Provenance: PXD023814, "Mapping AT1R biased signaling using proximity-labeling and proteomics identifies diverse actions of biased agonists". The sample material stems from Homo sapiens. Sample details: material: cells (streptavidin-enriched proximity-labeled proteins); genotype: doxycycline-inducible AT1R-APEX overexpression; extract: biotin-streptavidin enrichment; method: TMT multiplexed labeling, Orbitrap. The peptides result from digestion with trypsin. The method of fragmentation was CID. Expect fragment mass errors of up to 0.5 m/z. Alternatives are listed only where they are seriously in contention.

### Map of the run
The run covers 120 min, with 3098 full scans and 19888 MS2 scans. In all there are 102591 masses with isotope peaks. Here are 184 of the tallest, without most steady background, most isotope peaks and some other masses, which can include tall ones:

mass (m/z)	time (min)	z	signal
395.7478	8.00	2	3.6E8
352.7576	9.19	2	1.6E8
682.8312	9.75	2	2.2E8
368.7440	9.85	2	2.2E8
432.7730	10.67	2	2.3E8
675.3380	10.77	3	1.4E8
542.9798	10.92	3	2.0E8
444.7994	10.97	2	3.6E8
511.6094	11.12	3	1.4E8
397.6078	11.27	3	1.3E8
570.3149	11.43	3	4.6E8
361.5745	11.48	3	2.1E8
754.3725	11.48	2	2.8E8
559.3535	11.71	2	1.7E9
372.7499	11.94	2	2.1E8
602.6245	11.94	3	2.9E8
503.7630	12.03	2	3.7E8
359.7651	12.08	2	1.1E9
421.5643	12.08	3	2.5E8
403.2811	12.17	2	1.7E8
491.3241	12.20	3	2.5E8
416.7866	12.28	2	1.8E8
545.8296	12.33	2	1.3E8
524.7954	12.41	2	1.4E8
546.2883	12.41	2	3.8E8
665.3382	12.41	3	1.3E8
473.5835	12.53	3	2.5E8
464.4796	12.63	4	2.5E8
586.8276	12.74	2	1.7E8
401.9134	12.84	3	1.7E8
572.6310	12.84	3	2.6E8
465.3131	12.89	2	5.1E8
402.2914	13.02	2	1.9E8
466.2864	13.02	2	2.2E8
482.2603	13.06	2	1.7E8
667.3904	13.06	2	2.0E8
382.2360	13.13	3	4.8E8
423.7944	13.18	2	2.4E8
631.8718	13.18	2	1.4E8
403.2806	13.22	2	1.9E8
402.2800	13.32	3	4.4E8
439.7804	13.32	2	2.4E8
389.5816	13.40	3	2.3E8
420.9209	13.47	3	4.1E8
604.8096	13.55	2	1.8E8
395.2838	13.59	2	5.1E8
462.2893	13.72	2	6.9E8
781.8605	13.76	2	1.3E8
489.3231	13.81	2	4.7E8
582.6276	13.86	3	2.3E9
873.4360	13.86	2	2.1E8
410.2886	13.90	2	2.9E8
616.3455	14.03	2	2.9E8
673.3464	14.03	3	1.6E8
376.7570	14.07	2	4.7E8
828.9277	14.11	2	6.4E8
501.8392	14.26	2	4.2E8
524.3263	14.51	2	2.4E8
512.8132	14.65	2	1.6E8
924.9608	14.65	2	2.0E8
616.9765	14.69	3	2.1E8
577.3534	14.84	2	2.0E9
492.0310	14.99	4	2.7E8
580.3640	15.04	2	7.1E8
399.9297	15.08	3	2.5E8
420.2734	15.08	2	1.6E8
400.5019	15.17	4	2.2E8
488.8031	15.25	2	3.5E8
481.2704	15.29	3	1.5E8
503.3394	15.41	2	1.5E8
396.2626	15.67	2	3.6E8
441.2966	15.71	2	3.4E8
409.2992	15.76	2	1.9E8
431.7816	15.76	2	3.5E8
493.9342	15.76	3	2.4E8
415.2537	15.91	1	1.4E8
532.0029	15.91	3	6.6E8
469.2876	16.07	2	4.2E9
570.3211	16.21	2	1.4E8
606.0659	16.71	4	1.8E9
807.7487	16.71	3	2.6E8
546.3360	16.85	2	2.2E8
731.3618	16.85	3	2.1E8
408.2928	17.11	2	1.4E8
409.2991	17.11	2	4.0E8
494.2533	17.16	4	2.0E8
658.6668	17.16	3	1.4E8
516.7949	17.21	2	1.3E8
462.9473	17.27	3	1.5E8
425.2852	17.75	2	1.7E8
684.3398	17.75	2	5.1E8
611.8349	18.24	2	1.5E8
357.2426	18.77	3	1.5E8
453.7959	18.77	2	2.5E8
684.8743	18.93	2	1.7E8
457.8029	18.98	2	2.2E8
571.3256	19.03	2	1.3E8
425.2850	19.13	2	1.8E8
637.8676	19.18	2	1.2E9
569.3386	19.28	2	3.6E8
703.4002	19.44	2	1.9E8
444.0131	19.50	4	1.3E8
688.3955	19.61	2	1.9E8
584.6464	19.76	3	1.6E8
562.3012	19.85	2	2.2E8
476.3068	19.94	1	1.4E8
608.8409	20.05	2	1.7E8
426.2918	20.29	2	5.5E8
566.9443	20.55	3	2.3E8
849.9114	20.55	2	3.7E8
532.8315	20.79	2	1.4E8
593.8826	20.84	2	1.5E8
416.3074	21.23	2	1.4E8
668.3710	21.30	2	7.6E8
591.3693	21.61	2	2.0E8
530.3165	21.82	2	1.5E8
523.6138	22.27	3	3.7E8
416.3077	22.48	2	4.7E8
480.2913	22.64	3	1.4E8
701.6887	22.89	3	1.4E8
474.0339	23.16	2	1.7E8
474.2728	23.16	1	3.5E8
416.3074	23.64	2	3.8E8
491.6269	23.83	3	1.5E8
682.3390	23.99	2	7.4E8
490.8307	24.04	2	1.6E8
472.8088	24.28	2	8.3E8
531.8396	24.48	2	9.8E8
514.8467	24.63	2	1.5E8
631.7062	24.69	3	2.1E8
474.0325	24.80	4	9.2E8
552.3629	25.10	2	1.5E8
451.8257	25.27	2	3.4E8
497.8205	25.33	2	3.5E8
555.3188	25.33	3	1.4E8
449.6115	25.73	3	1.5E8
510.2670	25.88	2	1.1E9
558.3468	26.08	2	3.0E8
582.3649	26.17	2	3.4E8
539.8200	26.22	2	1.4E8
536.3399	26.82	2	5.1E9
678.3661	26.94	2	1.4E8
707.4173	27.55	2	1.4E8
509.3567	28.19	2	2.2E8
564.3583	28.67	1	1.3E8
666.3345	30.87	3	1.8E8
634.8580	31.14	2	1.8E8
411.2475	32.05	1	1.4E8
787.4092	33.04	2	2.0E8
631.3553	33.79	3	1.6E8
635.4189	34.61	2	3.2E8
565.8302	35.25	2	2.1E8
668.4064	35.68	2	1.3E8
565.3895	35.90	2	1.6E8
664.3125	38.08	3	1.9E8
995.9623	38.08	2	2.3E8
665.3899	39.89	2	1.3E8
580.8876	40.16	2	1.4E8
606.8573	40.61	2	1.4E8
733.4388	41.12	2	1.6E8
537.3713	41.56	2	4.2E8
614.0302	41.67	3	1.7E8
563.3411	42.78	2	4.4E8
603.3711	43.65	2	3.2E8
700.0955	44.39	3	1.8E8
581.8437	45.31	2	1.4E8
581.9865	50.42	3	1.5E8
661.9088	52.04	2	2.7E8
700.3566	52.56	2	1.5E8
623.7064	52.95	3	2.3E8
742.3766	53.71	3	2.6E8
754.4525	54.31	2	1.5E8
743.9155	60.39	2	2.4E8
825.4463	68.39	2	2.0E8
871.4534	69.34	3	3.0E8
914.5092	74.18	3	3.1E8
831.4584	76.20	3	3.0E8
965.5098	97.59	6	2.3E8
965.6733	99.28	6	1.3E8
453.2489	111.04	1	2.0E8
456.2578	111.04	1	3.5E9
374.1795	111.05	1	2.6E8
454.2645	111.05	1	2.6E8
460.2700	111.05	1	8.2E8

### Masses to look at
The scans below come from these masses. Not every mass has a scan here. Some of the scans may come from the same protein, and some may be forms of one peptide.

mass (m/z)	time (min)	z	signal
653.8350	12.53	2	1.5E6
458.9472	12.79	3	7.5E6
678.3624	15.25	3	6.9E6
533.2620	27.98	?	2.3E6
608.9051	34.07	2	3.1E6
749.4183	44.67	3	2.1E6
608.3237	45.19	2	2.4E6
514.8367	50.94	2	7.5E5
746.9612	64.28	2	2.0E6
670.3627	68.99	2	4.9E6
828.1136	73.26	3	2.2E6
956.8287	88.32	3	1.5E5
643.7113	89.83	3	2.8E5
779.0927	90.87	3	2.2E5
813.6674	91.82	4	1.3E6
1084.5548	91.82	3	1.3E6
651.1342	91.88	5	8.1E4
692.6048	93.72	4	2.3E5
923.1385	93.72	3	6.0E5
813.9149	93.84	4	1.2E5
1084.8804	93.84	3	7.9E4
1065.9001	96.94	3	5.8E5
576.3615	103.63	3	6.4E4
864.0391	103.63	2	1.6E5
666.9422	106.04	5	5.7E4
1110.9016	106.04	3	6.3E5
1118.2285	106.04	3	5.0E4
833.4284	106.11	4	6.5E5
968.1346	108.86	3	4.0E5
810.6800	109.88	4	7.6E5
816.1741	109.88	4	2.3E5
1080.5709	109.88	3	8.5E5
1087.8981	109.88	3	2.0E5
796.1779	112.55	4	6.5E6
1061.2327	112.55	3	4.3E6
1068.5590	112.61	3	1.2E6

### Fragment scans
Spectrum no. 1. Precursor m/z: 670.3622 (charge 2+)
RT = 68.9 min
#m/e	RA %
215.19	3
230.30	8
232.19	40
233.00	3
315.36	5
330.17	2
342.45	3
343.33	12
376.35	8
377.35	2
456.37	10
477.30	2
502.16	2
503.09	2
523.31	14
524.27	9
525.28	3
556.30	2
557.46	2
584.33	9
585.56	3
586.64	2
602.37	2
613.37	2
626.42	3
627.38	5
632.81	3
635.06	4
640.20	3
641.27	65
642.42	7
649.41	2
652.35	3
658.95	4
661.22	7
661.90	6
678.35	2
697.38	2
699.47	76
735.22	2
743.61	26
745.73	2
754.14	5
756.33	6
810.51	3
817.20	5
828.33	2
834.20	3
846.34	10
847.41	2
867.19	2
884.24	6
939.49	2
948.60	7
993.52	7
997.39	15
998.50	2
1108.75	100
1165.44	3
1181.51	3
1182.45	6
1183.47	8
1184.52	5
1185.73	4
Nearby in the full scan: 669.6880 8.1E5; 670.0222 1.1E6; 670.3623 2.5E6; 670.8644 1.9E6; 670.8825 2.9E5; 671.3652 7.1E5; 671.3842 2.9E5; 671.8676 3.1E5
Interpretation: [TMT6plex]-ENLLEHEAR - 85%; else none of these - 15%
Protein: Zinc finger and BTB domain-containing protein 48 (ZBTB48, P10074)
Fragment annotation: 699.47 (b4); 641.27 (y5); 456.37 (b2-NH3); 642.42 (y5 13C); 948.60 (b6-NH3); 1165.44 (b8); 810.51 (b5-H2O)

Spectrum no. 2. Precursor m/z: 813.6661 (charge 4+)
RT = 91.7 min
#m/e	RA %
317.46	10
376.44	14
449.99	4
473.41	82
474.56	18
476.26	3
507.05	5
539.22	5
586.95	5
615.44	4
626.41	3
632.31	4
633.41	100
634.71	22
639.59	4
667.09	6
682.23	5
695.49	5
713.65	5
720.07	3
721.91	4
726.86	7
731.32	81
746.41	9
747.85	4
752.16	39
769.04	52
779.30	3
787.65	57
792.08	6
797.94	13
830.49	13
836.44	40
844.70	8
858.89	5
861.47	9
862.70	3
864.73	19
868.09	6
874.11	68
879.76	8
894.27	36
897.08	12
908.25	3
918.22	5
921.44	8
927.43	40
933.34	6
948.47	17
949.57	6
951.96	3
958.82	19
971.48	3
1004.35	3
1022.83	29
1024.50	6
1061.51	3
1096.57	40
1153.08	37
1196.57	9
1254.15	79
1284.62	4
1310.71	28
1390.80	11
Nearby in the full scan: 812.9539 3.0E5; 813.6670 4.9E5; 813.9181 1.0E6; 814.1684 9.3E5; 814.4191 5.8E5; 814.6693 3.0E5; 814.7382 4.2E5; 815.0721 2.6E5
Interpretation: [TMT6plex]-AIHYALNC[Carbamidomethyl]C[Carbamidomethyl]GLAGGVEQFISDIC[Carbamidomethyl]PK[TMT6plex] - 99%
Protein: CD9 antigen (CD9, P21926)
Fragment annotation: 633.41 (y3); 473.41 (y2); 787.65 (b12^2+); 752.16 (b11^2+); 894.27 (b15^2+); 1022.83 (b17^2+); 958.82 (b16^2+); 474.56 (y2 13C); 948.47 (y6); 376.44 (y1); 317.46 (y3^2+); 746.41 (y4); 1196.57 (b20^2+); 861.47 (y5); 844.70 (b14^2+); 949.57 (y6 13C); 667.09 (b9^2+); 695.49 (b10^2+); 586.95 (b8^2+); 507.05 (b7^2+); 449.99 (b6^2+); 615.44 (y3-H2O); 1061.51 (y7)

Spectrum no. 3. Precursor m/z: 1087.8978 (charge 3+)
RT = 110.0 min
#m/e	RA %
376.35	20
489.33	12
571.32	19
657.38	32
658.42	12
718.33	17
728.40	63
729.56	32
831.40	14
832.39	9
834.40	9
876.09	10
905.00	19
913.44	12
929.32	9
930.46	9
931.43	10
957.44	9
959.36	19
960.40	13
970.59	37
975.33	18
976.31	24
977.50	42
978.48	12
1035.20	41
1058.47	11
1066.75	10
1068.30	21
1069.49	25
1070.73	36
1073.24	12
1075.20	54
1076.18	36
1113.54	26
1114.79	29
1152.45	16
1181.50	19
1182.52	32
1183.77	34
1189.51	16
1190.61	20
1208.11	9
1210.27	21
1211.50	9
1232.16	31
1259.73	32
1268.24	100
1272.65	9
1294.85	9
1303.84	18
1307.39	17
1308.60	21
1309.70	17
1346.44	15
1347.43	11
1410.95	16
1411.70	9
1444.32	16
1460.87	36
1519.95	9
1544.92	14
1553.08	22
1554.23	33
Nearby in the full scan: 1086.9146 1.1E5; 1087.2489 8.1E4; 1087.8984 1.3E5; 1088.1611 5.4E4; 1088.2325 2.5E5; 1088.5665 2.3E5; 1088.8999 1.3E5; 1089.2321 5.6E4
Interpretation: [TMT6plex]-IVEFLQSFDEITAMTGDGVNDAPALK[TMT6plex] with a sodium ion in place of a proton (+21.982 Da); the site is not settled - 90%
Protein: Sarcoplasmic/endoplasmic reticulum calcium ATPase 2 (ATP2A2, P16615)
Fragment annotation: 728.40 (y5); 1075.20 (b17^2+); 977.50 (y17^2+); 1035.20 (y18^2+); 729.56 (y5 13C); 657.38 (y4); 1113.54 (y9); 1210.27 (b20^2+); 1308.60 (b9); 376.35 (y1); 959.36 (b6); 571.32 (b3); 1307.39 (y11); 718.33 (b4); 1309.70 (b9 13C); 1410.95 (y24^2+); 1152.45 (y20^2+); 1346.44 (y23^2+); 831.40 (b5); 960.40 (b6 13C); 658.42 (y4 13C); 489.33 (y2); 913.44 (y16^2+); 957.44 (y7); 1272.65 (y22^2+); 832.39 (b5 13C)

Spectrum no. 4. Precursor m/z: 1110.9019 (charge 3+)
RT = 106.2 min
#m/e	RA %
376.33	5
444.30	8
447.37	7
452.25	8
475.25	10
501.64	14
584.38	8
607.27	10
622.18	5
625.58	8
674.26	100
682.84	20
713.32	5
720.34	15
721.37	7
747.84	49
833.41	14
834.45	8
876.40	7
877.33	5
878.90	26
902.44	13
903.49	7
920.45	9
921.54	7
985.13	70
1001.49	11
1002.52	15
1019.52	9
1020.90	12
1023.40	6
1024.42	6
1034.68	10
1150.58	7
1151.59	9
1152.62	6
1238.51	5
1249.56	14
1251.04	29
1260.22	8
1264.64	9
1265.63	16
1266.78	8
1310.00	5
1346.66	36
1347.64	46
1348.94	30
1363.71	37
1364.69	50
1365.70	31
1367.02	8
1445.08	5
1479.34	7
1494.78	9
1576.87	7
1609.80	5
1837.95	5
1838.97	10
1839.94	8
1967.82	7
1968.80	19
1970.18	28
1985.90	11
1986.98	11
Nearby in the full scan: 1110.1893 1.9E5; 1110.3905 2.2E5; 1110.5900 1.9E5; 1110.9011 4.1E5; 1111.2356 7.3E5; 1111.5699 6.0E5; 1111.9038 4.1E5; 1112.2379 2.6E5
Interpretation: [TMT6plex]-VDYILSVMNVPDFDFPPEFYEHAK[TMT6plex] - 99%
Protein: Guanine nucleotide-binding protein G(s) subunit alpha isoforms short (GNAS, P63092)
Fragment annotation: 674.26 (y9^2+); 747.84 (y10^2+); 1363.71 (b10); 1346.66 (y9); 878.90 (y12^2+); 1002.52 (b7-NH3); 720.34 (b4); 1249.56 (y8); 833.41 (b5); 902.44 (b6-H2O); 1001.49 (b7-H2O or y23^3+); 607.27 (b3); 1019.52 (b7); 920.45 (b6); 1264.64 (b9); 625.58 (y8^2+); 444.30 (b2); 584.38 (y3); 834.45 (b5 13C); 721.37 (b4 13C); 903.49 (b6-H2O 13C); 1150.58 (b8); 447.37 (y2); 876.40 (y5); 1967.82 (y14); 1023.40 (y6); 376.33 (y1); 713.32 (y4); 1837.95 (b14); 877.33 (y5 13C)

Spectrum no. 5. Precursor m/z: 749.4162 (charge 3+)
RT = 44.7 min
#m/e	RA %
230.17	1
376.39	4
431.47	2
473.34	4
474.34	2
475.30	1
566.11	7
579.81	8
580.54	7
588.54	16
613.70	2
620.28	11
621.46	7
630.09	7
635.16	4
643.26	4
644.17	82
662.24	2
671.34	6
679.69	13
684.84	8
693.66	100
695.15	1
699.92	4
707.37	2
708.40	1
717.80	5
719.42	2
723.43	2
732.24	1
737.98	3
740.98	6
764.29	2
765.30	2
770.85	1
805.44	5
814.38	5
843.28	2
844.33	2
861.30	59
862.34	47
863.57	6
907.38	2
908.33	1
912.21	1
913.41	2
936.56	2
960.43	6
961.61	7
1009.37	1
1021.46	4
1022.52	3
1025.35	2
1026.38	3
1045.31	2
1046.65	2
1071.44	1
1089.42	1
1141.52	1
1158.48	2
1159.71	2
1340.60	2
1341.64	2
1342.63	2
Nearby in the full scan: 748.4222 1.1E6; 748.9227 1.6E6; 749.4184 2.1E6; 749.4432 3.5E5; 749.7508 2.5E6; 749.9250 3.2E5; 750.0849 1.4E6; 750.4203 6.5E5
Interpretation: [TMT6plex]-SLNVTYGGHQVPGSPFK[TMT6plex] - 99%
Protein: Filamin-A (FLNA, P21333)
Fragment annotation: 693.66 (b11^2+); 644.17 (y16^3+ or b10^2+); 861.30 (y6); 620.28 (y3); 579.81 (b9^2+); 960.43 (y7); 643.26 (b4); 1021.46 (b8); 1022.52 (b8 13C); 707.37 (y4); 764.29 (y5); 1158.48 (b9); 708.40 (y4 13C)

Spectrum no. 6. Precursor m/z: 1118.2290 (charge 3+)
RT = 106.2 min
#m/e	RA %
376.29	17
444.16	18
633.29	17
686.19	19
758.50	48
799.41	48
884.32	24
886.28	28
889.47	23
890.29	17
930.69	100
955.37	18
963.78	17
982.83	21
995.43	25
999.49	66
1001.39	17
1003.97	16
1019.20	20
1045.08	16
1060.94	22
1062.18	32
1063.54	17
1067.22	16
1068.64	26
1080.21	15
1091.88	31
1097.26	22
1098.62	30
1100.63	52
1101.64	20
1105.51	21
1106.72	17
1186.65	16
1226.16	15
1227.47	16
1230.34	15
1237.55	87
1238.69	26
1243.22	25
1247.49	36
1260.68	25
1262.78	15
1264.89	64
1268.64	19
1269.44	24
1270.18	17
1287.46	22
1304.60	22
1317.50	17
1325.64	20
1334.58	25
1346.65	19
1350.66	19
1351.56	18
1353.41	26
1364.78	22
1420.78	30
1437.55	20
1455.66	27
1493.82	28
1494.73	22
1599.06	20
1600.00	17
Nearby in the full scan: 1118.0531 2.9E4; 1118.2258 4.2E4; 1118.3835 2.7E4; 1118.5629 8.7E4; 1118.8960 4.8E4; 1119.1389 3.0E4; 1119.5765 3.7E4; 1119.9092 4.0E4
Interpretation: [TMT6plex]-VDYILSVMNVPDFDFPPEFYEHAK[TMT6plex], carrying a sodium ion in place of a proton (+21.982 Da) at an undetermined site - 40%; else none of these - 60%
Protein: Guanine nucleotide-binding protein G(s) subunit alpha isoforms short (GNAS, P63092), if the peptide is right
Fragment annotation: 930.69 (b14^2+); 1264.89 (b9); 799.41 (b12^2+); 1091.88 (b17-H2O^2+); 1493.82 (y10); 1455.66 (y22^2+); 1260.68 (y19^2+); 1494.73 (y10 13C); 1346.65 (y9); 444.16 (b2); 376.29 (y1); 1317.50 (y20^2+); 1045.08 (y15^2+); 1003.97 (b15^2+); 1230.34 (b19-H2O^2+)

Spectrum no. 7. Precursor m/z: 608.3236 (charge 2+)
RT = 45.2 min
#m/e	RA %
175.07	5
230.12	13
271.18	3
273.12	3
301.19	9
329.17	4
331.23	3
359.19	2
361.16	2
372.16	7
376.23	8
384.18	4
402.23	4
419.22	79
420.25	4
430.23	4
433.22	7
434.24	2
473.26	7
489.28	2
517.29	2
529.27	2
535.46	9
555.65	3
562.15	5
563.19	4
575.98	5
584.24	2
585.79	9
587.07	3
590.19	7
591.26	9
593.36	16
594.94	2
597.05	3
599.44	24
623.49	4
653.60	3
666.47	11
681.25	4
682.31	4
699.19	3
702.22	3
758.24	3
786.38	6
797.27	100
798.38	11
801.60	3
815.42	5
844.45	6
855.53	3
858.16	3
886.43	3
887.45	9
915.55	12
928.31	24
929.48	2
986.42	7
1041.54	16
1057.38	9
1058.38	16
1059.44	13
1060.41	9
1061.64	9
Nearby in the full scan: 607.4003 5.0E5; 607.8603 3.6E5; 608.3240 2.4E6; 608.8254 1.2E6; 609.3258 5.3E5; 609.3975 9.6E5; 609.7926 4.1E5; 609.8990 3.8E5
Interpretation: [TMT6plex]-AAYFDMIR - 99%
Protein: Receptor-type tyrosine-protein phosphatase kappa (PTPRK, Q15262)
Fragment annotation: 797.27 (b5); 419.22 (y3); 928.31 (b6); 599.44 (precursor-H2O^2+); 1041.54 (b7); 915.55 (y7); 798.38 (b5 13C); 301.19 (b1); 535.46 (b3); 372.16 (b2); 844.45 (y6); 175.07 (y1); 420.25 (y3 13C); 682.31 (b4); 681.25 (y5); 402.23 (y3-NH3); 273.12 (a1); 271.18 (y2-NH3); 929.48 (b6 13C)

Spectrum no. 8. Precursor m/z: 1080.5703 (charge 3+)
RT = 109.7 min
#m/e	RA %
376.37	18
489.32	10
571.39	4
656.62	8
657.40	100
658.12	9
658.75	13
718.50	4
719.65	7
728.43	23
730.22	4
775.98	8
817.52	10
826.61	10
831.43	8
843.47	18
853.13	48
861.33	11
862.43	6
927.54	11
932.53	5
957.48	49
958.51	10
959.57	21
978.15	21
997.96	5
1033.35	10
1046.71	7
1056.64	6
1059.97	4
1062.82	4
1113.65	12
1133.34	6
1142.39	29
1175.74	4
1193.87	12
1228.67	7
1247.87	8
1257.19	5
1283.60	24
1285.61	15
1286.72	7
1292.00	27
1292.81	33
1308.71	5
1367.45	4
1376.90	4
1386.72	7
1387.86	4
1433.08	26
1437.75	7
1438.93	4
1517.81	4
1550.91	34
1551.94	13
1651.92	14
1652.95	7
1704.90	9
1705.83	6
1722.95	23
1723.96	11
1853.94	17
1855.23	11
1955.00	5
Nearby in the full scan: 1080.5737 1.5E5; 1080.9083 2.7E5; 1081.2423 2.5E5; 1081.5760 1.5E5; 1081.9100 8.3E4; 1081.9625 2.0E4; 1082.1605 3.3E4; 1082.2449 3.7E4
Compared with scan 3, this peptide measures about 21.98 Da lighter. The peaks in common include scan 3's b6, b9, y1, y2, y4, y5, y7 and y9. Moved by the same mass: that scan's y11 to 1285.61.
Interpretation: [TMT6plex]-IVEFLQSFDEITAMTGDGVNDAPALK[TMT6plex] - 99%
Protein: Sarcoplasmic/endoplasmic reticulum calcium ATPase 2 (ATP2A2, P16615)
Fragment annotation: 657.40 (y4); 957.48 (y7); 853.13 (b13-H2O^2+); 1550.91 (b11); 1142.39 (b19^2+); 1292.00 (b22^2+); 1433.08 (b25^2+); 1283.60 (b22-H2O^2+ or b22-NH3^2+); 1722.95 (b13); 728.43 (y5); 978.15 (b15^2+); 959.57 (b6); 843.47 (y6); 376.37 (y1); 1853.94 (b14); 1285.61 (y11); 1651.92 (b12); 1551.94 (b11 13C); 1113.65 (y9); 1723.96 (b13 13C); 927.54 (b14^2+); 826.61 (b12^2+ or y6-NH3); 489.32 (y2); 958.51 (y7 13C); 1704.90 (b13-H2O); 1247.87 (b21-H2O^2+); 831.43 (b5); 775.98 (b11^2+); 1228.67 (y10); 1386.72 (y12); 1286.72 (y11 13C); 1652.95 (b12 13C); 1046.71 (b7); 1437.75 (b10); 1056.64 (y8); 1308.71 (b9); 1955.00 (b15); 1438.93 (b10 13C); 1175.74 (b8-H2O); 718.50 (b4); 571.39 (b3); 1517.81 (y13); 1387.86 (y12 13C)

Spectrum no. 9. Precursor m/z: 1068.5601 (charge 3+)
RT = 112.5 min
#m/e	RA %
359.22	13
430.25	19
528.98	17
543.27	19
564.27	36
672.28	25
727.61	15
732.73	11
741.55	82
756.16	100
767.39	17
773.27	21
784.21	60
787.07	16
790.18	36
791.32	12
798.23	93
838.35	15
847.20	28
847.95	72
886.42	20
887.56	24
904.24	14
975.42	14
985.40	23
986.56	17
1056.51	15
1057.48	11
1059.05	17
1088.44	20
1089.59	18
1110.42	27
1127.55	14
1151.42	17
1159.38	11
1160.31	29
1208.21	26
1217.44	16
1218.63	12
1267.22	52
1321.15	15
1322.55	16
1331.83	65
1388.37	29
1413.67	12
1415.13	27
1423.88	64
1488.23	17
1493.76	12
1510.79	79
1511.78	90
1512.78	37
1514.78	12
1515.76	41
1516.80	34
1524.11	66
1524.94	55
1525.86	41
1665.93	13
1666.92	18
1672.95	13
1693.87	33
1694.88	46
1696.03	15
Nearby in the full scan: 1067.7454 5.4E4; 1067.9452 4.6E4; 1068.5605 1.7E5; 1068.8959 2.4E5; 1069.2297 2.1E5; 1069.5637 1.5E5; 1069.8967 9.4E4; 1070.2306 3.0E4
Interpretation: unidentified

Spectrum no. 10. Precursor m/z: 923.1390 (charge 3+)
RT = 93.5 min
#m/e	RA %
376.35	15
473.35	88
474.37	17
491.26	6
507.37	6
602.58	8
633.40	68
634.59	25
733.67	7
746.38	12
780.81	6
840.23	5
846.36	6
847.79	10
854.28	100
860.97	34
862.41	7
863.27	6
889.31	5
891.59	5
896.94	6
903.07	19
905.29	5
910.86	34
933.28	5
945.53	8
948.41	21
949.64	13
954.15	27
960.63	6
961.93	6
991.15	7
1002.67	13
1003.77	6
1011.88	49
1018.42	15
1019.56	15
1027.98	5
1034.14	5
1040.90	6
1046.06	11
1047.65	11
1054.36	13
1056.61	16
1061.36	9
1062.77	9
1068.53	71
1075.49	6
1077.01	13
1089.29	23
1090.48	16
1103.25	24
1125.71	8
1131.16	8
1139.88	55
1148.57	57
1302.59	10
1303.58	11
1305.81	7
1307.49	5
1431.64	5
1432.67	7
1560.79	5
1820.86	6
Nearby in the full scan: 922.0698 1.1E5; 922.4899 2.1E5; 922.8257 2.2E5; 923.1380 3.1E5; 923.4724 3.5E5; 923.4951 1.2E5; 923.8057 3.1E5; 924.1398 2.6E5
Compared with scan 2, this peptide measures about 484.24 Da lighter. The peaks in common include scan 2's y1, y2, y3, y4, y6 and y7. Shifted by that mass, divided by the ion's charge: scan 2's b20^2+ to 954.15 (b16^2+ here).
Interpretation: [TMT6plex]-ALNC[Carbamidomethyl]C[Carbamidomethyl]GLAGGVEQFISDIC[Carbamidomethyl]PK[TMT6plex] - 99%
Protein: CD9 antigen (CD9, P21926)
Fragment annotation: 854.28 (b14^2+); 473.35 (y2); 633.40 (y3); 1011.88 (b17^2+); 910.86 (b15^2+); 954.15 (b16^2+); 634.59 (y3 13C); 1089.29 (b8); 948.41 (y6); 474.37 (y2 13C); 1090.48 (b8 13C); 376.35 (y1); 1018.42 (b7); 1002.67 (b17-H2O^2+); 746.38 (y4); 1302.59 (b11); 1061.36 (y7); 733.67 (y10^2+); 960.63 (y16^2+); 1040.90 (y17^2+); 905.29 (b6); 840.23 (y13^2+); 1431.64 (b12)

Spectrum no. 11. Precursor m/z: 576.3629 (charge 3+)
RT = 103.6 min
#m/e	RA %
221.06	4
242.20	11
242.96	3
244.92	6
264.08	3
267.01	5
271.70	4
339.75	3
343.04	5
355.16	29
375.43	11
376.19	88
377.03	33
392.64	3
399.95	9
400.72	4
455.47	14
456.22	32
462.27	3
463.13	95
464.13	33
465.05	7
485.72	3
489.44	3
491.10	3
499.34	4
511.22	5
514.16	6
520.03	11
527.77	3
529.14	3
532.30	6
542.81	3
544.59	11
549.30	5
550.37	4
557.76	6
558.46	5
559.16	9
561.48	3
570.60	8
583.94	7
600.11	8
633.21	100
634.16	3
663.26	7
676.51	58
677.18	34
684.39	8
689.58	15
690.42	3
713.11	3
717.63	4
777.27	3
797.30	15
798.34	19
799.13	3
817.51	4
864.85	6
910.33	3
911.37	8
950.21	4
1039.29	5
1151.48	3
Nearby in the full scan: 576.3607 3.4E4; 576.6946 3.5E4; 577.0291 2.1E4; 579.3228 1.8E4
Interpretation: [TMT6plex]-IPEDILQLLSK[TMT6plex] - 99%
Protein: Spindle and kinetochore-associated protein 3 (SKA3, Q8IX90)
Fragment annotation: 633.21 (b9^2+); 463.13 (y2); 376.19 (y1); 676.51 (b10^2+); 464.13 (y2 13C); 456.22 (b6^2+); 797.30 (b5); 689.58 (y4); 520.03 (b7^2+); 559.16 (y3-NH3); 570.60 (precursor-H2O^3+); 684.39 (b4); 343.04 (b1); 817.51 (y5); 690.42 (y4 13C); 910.33 (b6); 1151.48 (b8)

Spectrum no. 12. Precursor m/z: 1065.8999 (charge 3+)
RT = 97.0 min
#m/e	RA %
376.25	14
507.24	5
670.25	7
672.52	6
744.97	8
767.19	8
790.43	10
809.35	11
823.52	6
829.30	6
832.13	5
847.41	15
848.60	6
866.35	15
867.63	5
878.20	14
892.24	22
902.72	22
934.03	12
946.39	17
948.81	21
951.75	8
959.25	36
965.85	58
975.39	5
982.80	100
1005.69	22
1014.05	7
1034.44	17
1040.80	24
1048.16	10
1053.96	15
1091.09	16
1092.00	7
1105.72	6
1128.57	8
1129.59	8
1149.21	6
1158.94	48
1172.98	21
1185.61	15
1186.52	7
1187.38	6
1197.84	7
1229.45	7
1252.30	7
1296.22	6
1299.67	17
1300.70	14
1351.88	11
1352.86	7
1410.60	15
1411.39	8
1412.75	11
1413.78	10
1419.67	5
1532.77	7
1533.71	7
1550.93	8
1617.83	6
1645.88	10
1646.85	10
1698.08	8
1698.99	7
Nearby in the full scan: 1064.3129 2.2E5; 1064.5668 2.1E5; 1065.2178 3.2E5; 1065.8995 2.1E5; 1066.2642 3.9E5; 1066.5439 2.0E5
Interpretation: [TMT6plex]-QTVTSTPC[Carbamidomethyl]WIELHLN[Deamidated]GPLQWLDK[TMT6plex] - 80%; else none of these - 20%
Protein: Mothers against decapentaplegic homolog 2 (SMAD2, Q15796) (or a close relative), if the peptide is right
Fragment annotation: 892.24 (b13^2+); 948.81 (b14^2+); 1034.44 (b16^2+); 847.41 (b6); 1410.60 (b22^2+ or y22-H2O^2+); 1185.61 (y8); 376.25 (y1); 1646.85 (b12 13C); 790.43 (y4); 1645.88 (b12); 1128.57 (y7); 1550.93 (y11); 1186.52 (y8 13C); 1533.71 (y11-NH3); 1532.77 (b11); 848.60 (b6 13C); 829.30 (b6-H2O); 1419.67 (y22^2+)

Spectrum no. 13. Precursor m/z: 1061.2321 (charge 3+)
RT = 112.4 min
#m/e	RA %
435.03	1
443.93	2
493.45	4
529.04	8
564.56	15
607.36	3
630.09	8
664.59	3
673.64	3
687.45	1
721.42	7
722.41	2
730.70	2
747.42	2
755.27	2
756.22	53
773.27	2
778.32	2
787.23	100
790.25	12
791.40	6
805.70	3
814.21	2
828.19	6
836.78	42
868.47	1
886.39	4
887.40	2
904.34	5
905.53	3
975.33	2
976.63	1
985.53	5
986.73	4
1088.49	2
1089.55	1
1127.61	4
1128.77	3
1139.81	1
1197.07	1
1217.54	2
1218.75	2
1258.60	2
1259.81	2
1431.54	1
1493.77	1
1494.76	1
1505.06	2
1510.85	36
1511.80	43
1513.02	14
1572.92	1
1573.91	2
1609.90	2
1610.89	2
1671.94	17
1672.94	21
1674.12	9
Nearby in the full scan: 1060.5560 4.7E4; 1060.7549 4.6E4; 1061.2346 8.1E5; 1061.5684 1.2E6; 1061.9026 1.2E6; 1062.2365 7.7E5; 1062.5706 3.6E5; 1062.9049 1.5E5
Interpretation: [TMT6plex]-EAIETIVAAMSNLVPPVELANPENQFR - 99%
Protein: Guanine nucleotide-binding protein G(s) subunit alpha isoforms short (GNAS, P63092)
Fragment annotation: 787.23 (b13^2+); 756.22 (y13^2+); 836.78 (b14^2+); 1510.85 (y13); 1672.94 (b14 13C); 1671.94 (b14); 564.56 (b9^2+ or y4); 790.25 (y6); 529.04 (b8^2+); 630.09 (b10^2+); 791.40 (y6 13C); 904.34 (y7); 985.53 (b7); 1127.61 (b9); 805.70 (y14^2+); 1128.77 (b9 13C); 905.53 (y7 13C); 1217.54 (y10)

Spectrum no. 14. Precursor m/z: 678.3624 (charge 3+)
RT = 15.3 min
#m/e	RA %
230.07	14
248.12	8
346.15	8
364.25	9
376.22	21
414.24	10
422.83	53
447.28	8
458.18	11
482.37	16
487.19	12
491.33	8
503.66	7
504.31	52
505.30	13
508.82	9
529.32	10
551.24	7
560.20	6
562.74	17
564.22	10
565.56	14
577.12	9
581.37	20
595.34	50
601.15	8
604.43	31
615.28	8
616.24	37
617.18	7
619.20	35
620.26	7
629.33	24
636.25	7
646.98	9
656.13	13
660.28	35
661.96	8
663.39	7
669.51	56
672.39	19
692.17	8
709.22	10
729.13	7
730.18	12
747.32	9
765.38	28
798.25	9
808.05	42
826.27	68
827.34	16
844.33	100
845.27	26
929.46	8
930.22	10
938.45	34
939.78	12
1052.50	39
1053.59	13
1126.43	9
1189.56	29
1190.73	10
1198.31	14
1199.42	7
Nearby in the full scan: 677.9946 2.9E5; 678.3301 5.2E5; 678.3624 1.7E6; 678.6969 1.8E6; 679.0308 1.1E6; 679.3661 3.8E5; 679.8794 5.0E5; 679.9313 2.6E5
Interpretation: [TMT6plex]-QEEPLPEHPQDGAK[TMT6plex] - 99%
Protein: Multidrug and toxin extrusion protein 1 (SLC47A1, Q96FL8)
Fragment annotation: 844.33 (y6); 826.27 (b5); 422.83 (y6^2+); 504.31 (y3); 595.34 (b8^2+); 1052.50 (b7); 616.24 (b3); 619.20 (y4); 604.43 (y9^2+); 1189.56 (b8); 845.27 (y6 13C); 376.22 (y1); 672.39 (precursor-H2O^3+); 482.37 (y7-H2O^2+); 1053.59 (b7 13C); 505.30 (y3 13C); 487.19 (b2); 1190.73 (b8 13C); 709.22 (y11^2+); 747.32 (y5); 447.28 (y2); 491.33 (y7^2+); 620.26 (y4 13C); 617.18 (b3 13C)

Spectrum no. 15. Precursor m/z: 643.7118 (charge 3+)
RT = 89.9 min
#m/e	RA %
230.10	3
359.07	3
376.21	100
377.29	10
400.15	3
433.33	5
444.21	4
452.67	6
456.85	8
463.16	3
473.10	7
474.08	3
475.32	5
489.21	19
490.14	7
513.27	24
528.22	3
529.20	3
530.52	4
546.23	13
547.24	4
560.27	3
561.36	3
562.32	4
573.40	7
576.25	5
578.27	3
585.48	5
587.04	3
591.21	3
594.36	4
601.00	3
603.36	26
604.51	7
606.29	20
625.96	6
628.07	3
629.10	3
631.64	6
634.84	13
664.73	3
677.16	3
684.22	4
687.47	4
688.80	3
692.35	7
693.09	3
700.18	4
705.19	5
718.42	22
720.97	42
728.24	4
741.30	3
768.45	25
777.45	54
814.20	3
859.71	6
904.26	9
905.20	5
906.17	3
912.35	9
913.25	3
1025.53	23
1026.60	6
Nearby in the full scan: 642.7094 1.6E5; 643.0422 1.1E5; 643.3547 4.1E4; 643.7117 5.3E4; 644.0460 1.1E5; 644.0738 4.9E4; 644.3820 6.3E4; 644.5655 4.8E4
Interpretation: [TMT6plex]-QGGLVDLLWDGGLK[TMT6plex] - 99%
Protein: Glycerol-3-phosphate acyltransferase 4 (GPAT4, Q86UL3)
Fragment annotation: 376.21 (y1); 777.45 (b13^2+); 720.97 (b12^2+); 603.36 (y4); 768.45 (b13-H2O^2+); 513.27 (b8^2+); 1025.53 (b8); 718.42 (y5); 606.29 (b9^2+); 489.21 (y2); 546.23 (y3); 377.29 (y1 13C); 904.26 (y6); 912.35 (b7); 456.85 (b7^2+); 604.51 (y4 13C); 490.14 (y2 13C); 1026.60 (b8 13C); 905.20 (y6 13C); 444.21 (a3); 684.22 (b5); 547.24 (y3 13C); 913.25 (b7 13C)

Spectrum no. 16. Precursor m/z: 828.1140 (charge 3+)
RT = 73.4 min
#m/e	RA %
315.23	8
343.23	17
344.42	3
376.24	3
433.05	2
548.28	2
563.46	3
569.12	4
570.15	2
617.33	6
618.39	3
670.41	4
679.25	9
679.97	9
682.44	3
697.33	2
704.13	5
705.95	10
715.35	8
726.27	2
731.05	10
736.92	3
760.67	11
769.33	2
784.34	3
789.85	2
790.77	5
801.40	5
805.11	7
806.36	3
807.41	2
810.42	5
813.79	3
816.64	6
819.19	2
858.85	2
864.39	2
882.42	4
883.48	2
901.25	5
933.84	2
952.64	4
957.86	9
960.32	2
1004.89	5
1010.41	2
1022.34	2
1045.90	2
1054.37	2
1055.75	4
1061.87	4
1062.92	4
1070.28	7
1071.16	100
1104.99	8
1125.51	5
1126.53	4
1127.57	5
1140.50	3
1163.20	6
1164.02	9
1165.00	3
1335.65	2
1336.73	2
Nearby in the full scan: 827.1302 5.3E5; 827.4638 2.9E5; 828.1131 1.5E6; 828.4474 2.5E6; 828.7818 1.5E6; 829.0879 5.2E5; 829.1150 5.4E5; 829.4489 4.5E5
Interpretation: unknown

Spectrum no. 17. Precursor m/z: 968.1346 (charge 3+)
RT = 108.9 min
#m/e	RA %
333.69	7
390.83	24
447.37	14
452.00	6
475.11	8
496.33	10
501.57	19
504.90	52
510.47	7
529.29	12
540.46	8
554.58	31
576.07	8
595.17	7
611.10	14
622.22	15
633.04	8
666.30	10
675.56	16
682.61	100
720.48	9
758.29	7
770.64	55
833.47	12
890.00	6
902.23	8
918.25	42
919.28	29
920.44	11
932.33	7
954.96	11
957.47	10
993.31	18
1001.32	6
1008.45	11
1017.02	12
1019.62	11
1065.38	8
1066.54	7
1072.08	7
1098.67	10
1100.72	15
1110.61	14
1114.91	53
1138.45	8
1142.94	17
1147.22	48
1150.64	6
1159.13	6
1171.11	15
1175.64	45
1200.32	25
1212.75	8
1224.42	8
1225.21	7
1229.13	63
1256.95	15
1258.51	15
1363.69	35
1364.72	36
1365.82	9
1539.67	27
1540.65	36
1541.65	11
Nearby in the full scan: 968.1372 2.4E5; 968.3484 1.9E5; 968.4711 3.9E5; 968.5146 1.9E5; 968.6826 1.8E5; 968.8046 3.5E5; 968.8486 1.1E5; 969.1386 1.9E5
Against scan 4, the neutral mass is about 428.30 Da lighter. Recurring here: scan 4's b4, b5, b7, b8 and b10. Moved by the same mass: that scan's y6 to 595.17 (y4 here), y9 to 918.25 (y7 here), y14 to 1539.67 (y12 here).
Interpretation: [TMT6plex]-VDYILSVMNVPDFDFPPEFYEH - 90%
Protein: Guanine nucleotide-binding protein G(s) subunit alpha isoforms short (GNAS, P63092)
Fragment annotation: 682.61 (b10^2+); 770.64 (y12^2+); 918.25 (y7); 1363.69 (b10); 919.28 (y7 13C); 1539.67 (y12); 993.31 (b15^2+); 833.47 (b5); 1019.62 (b7); 720.48 (b4); 633.04 (b9^2+); 1065.38 (y8); 595.17 (y4); 1066.54 (y8 13C); 510.47 (b7^2+); 1150.64 (b8)

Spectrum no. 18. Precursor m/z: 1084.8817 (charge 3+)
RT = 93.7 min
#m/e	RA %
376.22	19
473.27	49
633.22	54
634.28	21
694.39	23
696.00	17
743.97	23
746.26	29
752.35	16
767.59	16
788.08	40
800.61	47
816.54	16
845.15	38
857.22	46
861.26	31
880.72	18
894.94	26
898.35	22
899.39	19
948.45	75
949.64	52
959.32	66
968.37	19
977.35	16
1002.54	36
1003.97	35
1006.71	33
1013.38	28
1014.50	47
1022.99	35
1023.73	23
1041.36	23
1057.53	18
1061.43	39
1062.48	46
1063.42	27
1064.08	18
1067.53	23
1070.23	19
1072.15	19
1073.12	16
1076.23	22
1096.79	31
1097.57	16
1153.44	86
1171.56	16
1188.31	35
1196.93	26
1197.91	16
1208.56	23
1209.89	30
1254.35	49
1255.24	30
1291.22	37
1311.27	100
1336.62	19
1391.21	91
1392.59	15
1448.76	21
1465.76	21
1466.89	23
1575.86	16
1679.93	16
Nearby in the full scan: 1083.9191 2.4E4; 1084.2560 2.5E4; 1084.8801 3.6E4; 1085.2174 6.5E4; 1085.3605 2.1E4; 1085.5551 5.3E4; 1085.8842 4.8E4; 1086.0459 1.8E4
Relative to scan 2, the neutral mass is about 0.99 Da heavier. The peaks in common include scan 2's b20^2+, y1, y2, y3, y4, y5, y6 and y7.
Interpretation: [TMT6plex]-AIHYALN[Deamidated]C[Carbamidomethyl]C[Carbamidomethyl]GLAGGVEQFISDIC[Carbamidomethyl]PK[TMT6plex] - 85%; else none of these - 15%
Protein: CD9 antigen (CD9, P21926)
Fragment annotation: 1153.44 (b19^2+); 948.45 (y6); 959.32 (b16^2+); 633.22 (y3); 949.64 (y6 13C); 473.27 (y2); 1254.35 (b21^2+); 788.08 (b12^2+); 1061.43 (y7); 845.15 (b14^2+); 1022.99 (b17^2+); 1096.79 (b18^2+); 861.26 (y5); 746.26 (y4); 1013.38 (b7); 1196.93 (b20^2+); 1466.89 (y10 13C); 1208.56 (y8); 898.35 (b6); 1465.76 (y10); 634.28 (y3 13C); 1336.62 (y9); 376.22 (y1); 696.00 (b10^2+); 752.35 (b11^2+); 816.54 (b13^2+)

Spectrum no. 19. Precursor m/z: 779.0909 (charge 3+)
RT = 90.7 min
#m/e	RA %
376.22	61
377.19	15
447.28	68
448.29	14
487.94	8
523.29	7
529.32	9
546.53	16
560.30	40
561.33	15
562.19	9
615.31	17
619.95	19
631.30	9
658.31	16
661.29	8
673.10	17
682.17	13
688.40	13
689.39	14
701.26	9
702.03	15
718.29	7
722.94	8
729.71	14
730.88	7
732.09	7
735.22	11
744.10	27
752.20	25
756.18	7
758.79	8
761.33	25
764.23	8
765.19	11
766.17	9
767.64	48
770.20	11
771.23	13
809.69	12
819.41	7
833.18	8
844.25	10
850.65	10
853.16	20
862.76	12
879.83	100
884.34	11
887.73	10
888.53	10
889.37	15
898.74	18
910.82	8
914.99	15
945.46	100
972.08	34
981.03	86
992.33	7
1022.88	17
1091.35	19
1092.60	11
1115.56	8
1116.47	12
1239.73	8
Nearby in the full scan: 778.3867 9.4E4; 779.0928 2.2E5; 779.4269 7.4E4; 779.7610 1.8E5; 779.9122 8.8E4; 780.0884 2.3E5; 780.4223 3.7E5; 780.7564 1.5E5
Interpretation: [TMT6plex]-SSSGILSMVFYTDSAIAK[TMT6plex] - 99%
Protein: Neuropilin-1 (NRP1, O14786)
Fragment annotation: 945.46 (b16^2+); 447.28 (y2); 376.22 (y1); 560.30 (y3); 752.20 (b12^2+); 853.16 (b14^2+); 1091.35 (b9); 619.95 (b10^2+); 546.53 (b9^2+); 377.19 (y1 13C); 561.33 (y3 13C); 448.29 (y2 13C); 809.69 (b13^2+); 701.26 (b11^2+ or y5-NH3); 631.30 (y4); 661.29 (b5); 992.33 (b8); 718.29 (y5)

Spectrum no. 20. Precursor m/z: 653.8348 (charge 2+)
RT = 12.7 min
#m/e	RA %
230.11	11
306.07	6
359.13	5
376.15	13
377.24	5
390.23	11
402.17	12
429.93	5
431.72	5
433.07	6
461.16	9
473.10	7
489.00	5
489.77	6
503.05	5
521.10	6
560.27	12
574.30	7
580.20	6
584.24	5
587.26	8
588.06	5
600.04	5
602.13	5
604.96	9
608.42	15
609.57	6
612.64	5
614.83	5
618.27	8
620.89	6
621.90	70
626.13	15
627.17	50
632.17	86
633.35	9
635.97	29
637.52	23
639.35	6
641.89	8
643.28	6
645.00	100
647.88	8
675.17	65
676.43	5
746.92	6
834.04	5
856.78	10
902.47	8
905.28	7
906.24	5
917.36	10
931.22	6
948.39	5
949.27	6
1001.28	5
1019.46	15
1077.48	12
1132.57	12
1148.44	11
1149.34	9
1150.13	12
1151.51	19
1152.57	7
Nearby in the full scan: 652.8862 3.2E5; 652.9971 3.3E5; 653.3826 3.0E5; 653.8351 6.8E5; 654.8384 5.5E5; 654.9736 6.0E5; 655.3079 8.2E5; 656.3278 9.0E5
Interpretation: [TMT6plex]-C[Carbamidomethyl]AVDTENIR - 99%
Protein: Guanine nucleotide-binding protein G(s) subunit alpha isoforms short (GNAS, P63092) (or a close relative)
Fragment annotation: 645.00 (precursor-H2O^2+); 632.17 (y5); 675.17 (b4); 1019.46 (b7); 1132.57 (b8); 560.27 (b3); 402.17 (y3); 390.23 (b1); 917.36 (y8); 633.35 (y5 13C); 461.16 (b2); 905.28 (b6); 433.07 (a2); 1001.28 (b7-H2O)

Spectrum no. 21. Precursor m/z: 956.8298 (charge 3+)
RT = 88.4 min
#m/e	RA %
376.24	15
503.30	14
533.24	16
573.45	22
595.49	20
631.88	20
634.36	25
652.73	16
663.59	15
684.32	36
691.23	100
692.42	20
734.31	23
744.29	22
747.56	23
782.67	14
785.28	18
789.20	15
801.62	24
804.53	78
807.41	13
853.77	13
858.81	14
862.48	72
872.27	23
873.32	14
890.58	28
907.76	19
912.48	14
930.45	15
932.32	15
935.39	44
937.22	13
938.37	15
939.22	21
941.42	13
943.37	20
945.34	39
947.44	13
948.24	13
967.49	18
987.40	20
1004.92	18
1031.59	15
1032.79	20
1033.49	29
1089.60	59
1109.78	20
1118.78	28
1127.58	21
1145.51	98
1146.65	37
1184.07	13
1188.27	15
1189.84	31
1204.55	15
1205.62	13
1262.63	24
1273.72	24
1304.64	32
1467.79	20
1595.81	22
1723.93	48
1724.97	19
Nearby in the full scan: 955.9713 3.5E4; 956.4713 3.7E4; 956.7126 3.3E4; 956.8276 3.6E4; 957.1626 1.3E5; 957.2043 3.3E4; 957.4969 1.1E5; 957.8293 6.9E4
Interpretation: [TMT6plex]-LDLITSDMADYQQPLMIGTGTVTR - 99%
Protein: Discoidin, CUB and LCCL domain-containing protein 1 (DCBLD1, Q8N8Z6)
Fragment annotation: 691.23 (y7); 1145.51 (y11); 804.53 (y8); 862.48 (b13^2+); 1089.60 (b17^2+); 1723.93 (b13); 935.39 (y9); 1146.65 (y11 13C); 684.32 (b4); 1304.64 (b10); 1189.84 (b9); 1033.49 (b16^2+ or y19-H2O^2+); 634.36 (y6); 1273.72 (y12); 1595.81 (b12); 573.45 (y11^2+); 1127.58 (y11-H2O); 987.40 (b7); 692.42 (y7 13C); 595.49 (b9^2+); 1467.79 (b11); 1724.97 (b13 13C); 967.49 (b15^2+); 533.24 (y5); 1188.27 (b20-H2O^2+); 1031.59 (y10-NH3); 941.42 (y17^2+)

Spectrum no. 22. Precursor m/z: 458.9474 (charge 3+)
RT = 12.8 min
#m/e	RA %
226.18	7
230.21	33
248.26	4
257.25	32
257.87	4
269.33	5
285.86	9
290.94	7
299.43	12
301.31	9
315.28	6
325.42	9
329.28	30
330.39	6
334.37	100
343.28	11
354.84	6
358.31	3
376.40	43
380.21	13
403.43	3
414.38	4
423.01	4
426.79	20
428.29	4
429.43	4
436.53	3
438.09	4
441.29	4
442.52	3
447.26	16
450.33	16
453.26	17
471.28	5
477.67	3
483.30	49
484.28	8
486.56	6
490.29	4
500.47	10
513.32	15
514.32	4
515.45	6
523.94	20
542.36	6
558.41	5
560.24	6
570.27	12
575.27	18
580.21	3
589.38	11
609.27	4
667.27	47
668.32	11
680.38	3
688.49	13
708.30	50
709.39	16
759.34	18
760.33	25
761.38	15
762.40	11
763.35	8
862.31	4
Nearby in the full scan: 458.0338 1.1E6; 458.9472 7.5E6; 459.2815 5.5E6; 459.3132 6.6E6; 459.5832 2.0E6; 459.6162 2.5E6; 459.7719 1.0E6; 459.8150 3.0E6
Interpretation: [TMT6plex]-VPGPQPGHK[TMT6plex] - 99%
Protein: Discoidin, CUB and LCCL domain-containing protein 1 (DCBLD1, Q8N8Z6)
Fragment annotation: 334.37 (y4^2+); 708.30 (b5); 483.30 (b3); 667.27 (y4); 376.40 (y1); 257.25 (y2^2+); 329.28 (b1); 523.94 (y8^2+); 453.26 (precursor-H2O^3+); 447.26 (y6^2+); 709.39 (b5 13C); 513.32 (y2); 570.27 (y3); 668.32 (y4 13C); 500.47 (b8^2+); 285.86 (y3^2+); 301.31 (a1); 484.28 (b3 13C); 354.84 (b5^2+); 514.32 (y2 13C); 580.21 (b4)

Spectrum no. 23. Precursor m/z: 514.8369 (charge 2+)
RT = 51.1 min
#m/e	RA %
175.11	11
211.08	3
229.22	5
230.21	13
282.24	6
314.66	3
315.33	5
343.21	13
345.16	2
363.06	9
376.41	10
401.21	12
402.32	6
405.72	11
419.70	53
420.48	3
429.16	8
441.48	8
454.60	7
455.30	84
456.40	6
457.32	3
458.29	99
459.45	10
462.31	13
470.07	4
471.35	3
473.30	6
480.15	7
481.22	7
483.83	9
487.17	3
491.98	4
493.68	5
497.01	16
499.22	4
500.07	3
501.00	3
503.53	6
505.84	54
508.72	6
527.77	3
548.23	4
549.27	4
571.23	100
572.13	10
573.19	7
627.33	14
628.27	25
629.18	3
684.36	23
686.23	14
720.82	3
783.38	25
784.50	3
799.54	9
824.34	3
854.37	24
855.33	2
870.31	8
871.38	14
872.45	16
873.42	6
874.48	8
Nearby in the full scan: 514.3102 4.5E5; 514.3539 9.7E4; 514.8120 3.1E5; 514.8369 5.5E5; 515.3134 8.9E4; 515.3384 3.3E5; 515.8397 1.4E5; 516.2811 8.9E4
Interpretation: [TMT6plex]-LLDIVAR - 80%; else none of these - 20%
Fragment annotation: 571.23 (b3); 458.29 (y4); 505.84 (precursor-H2O^2+); 783.38 (b5); 854.37 (b6); 684.36 (b4); 686.23 (y6); 343.21 (b1); 175.11 (y1); 459.45 (y4 13C); 572.13 (b3 13C); 784.50 (b5 13C); 345.16 (y3); 855.33 (b6 13C)

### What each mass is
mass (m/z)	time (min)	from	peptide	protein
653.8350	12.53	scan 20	[TMT6plex]-C[Carbamidomethyl]AVDTENIR	GNAS (or a close relative)
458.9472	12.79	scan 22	[TMT6plex]-VPGPQPGHK[TMT6plex]	DCBLD1
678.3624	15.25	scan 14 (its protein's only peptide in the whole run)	[TMT6plex]-QEEPLPEHPQDGAK[TMT6plex]	SLC47A1 (rests on one peptide)
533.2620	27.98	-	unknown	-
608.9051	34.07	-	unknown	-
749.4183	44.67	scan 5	[TMT6plex]-SLNVTYGGHQVPGSPFK[TMT6plex]	FLNA
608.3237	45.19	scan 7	[TMT6plex]-AAYFDMIR	PTPRK
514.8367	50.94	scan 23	[TMT6plex]-LLDIVAR (uncertain)	-
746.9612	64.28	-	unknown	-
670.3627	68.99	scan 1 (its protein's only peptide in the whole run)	[TMT6plex]-ENLLEHEAR	ZBTB48 (rests on one peptide)
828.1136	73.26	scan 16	unknown	-
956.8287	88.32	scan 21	[TMT6plex]-LDLITSDMADYQQPLMIGTGTVTR	DCBLD1
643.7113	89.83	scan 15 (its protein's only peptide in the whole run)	[TMT6plex]-QGGLVDLLWDGGLK[TMT6plex]	GPAT4 (rests on one peptide)
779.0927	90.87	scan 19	[TMT6plex]-SSSGILSMVFYTDSAIAK[TMT6plex]	NRP1
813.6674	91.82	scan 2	[TMT6plex]-AIHYALNC[Carbamidomethyl]C[Carbamidomethyl]GLAGGVEQFISDIC[Carbamidomethyl]PK[TMT6plex]	CD9
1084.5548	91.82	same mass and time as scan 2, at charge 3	[TMT6plex]-AIHYALNC[Carbamidomethyl]C[Carbamidomethyl]GLAGGVEQFISDIC[Carbamidomethyl]PK[TMT6plex]	CD9
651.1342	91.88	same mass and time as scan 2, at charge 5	[TMT6plex]-AIHYALNC[Carbamidomethyl]C[Carbamidomethyl]GLAGGVEQFISDIC[Carbamidomethyl]PK[TMT6plex]	CD9
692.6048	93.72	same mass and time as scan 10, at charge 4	[TMT6plex]-ALNC[Carbamidomethyl]C[Carbamidomethyl]GLAGGVEQFISDIC[Carbamidomethyl]PK[TMT6plex]	CD9
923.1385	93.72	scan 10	[TMT6plex]-ALNC[Carbamidomethyl]C[Carbamidomethyl]GLAGGVEQFISDIC[Carbamidomethyl]PK[TMT6plex]	CD9
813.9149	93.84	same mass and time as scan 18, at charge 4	[TMT6plex]-AIHYALN[Deamidated]C[Carbamidomethyl]C[Carbamidomethyl]GLAGGVEQFISDIC[Carbamidomethyl]PK[TMT6plex]	CD9
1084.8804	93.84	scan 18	[TMT6plex]-AIHYALN[Deamidated]C[Carbamidomethyl]C[Carbamidomethyl]GLAGGVEQFISDIC[Carbamidomethyl]PK[TMT6plex]	CD9
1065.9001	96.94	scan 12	[TMT6plex]-QTVTSTPC[Carbamidomethyl]WIELHLN[Deamidated]GPLQWLDK[TMT6plex] (uncertain)	SMAD2 (or a close relative), if the peptide is right
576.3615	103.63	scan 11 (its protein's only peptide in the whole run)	[TMT6plex]-IPEDILQLLSK[TMT6plex]	SKA3 (rests on one peptide)
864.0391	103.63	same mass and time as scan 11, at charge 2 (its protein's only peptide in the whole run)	[TMT6plex]-IPEDILQLLSK[TMT6plex]	SKA3 (rests on one peptide)
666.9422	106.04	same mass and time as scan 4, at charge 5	[TMT6plex]-VDYILSVMNVPDFDFPPEFYEHAK[TMT6plex]	GNAS
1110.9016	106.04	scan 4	[TMT6plex]-VDYILSVMNVPDFDFPPEFYEHAK[TMT6plex]	GNAS
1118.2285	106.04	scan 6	[TMT6plex]-VDYILSVMNVPDFDFPPEFYEHAK[TMT6plex] with a sodium ion in place of a proton (+21.982 Da); the site is not settled (only a guess)	GNAS, if the peptide is right
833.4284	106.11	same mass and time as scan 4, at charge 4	[TMT6plex]-VDYILSVMNVPDFDFPPEFYEHAK[TMT6plex]	GNAS
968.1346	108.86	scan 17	[TMT6plex]-VDYILSVMNVPDFDFPPEFYEH	GNAS
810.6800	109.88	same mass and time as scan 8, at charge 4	[TMT6plex]-IVEFLQSFDEITAMTGDGVNDAPALK[TMT6plex]	ATP2A2
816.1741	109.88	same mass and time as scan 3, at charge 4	[TMT6plex]-IVEFLQSFDEITAMTGDGVNDAPALK[TMT6plex], carrying a sodium ion in place of a proton (+21.982 Da) at an undetermined site	ATP2A2
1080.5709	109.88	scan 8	[TMT6plex]-IVEFLQSFDEITAMTGDGVNDAPALK[TMT6plex]	ATP2A2
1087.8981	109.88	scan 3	[TMT6plex]-IVEFLQSFDEITAMTGDGVNDAPALK[TMT6plex] and a sodium ion in place of a proton (+21.982 Da), position not fixed by the fragments	ATP2A2
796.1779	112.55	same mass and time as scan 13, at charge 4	[TMT6plex]-EAIETIVAAMSNLVPPVELANPENQFR	GNAS
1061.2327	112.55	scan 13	[TMT6plex]-EAIETIVAAMSNLVPPVELANPENQFR	GNAS
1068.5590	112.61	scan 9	unknown	-

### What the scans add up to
- Scans 2, 10 and 18: 2 peptides of CD9 antigen (CD9, P21926). These scans cover residues 145-169 of its 228 residues.
- Scans 4, 13, 17 and 20: 4 peptides of Guanine nucleotide-binding protein G(s) subunit alpha isoforms short (GNAS, P63092). These scans cover residues 101-151 and 365-373 of its 394 residues. 1 of the peptides could also come from a close relative. Scan 6 may belong here too.
- Scans 21 and 22: 2 peptides of Discoidin, CUB and LCCL domain-containing protein 1 (DCBLD1, Q8N8Z6). These scans cover residues 530-553 and 623-631 of its 715 residues.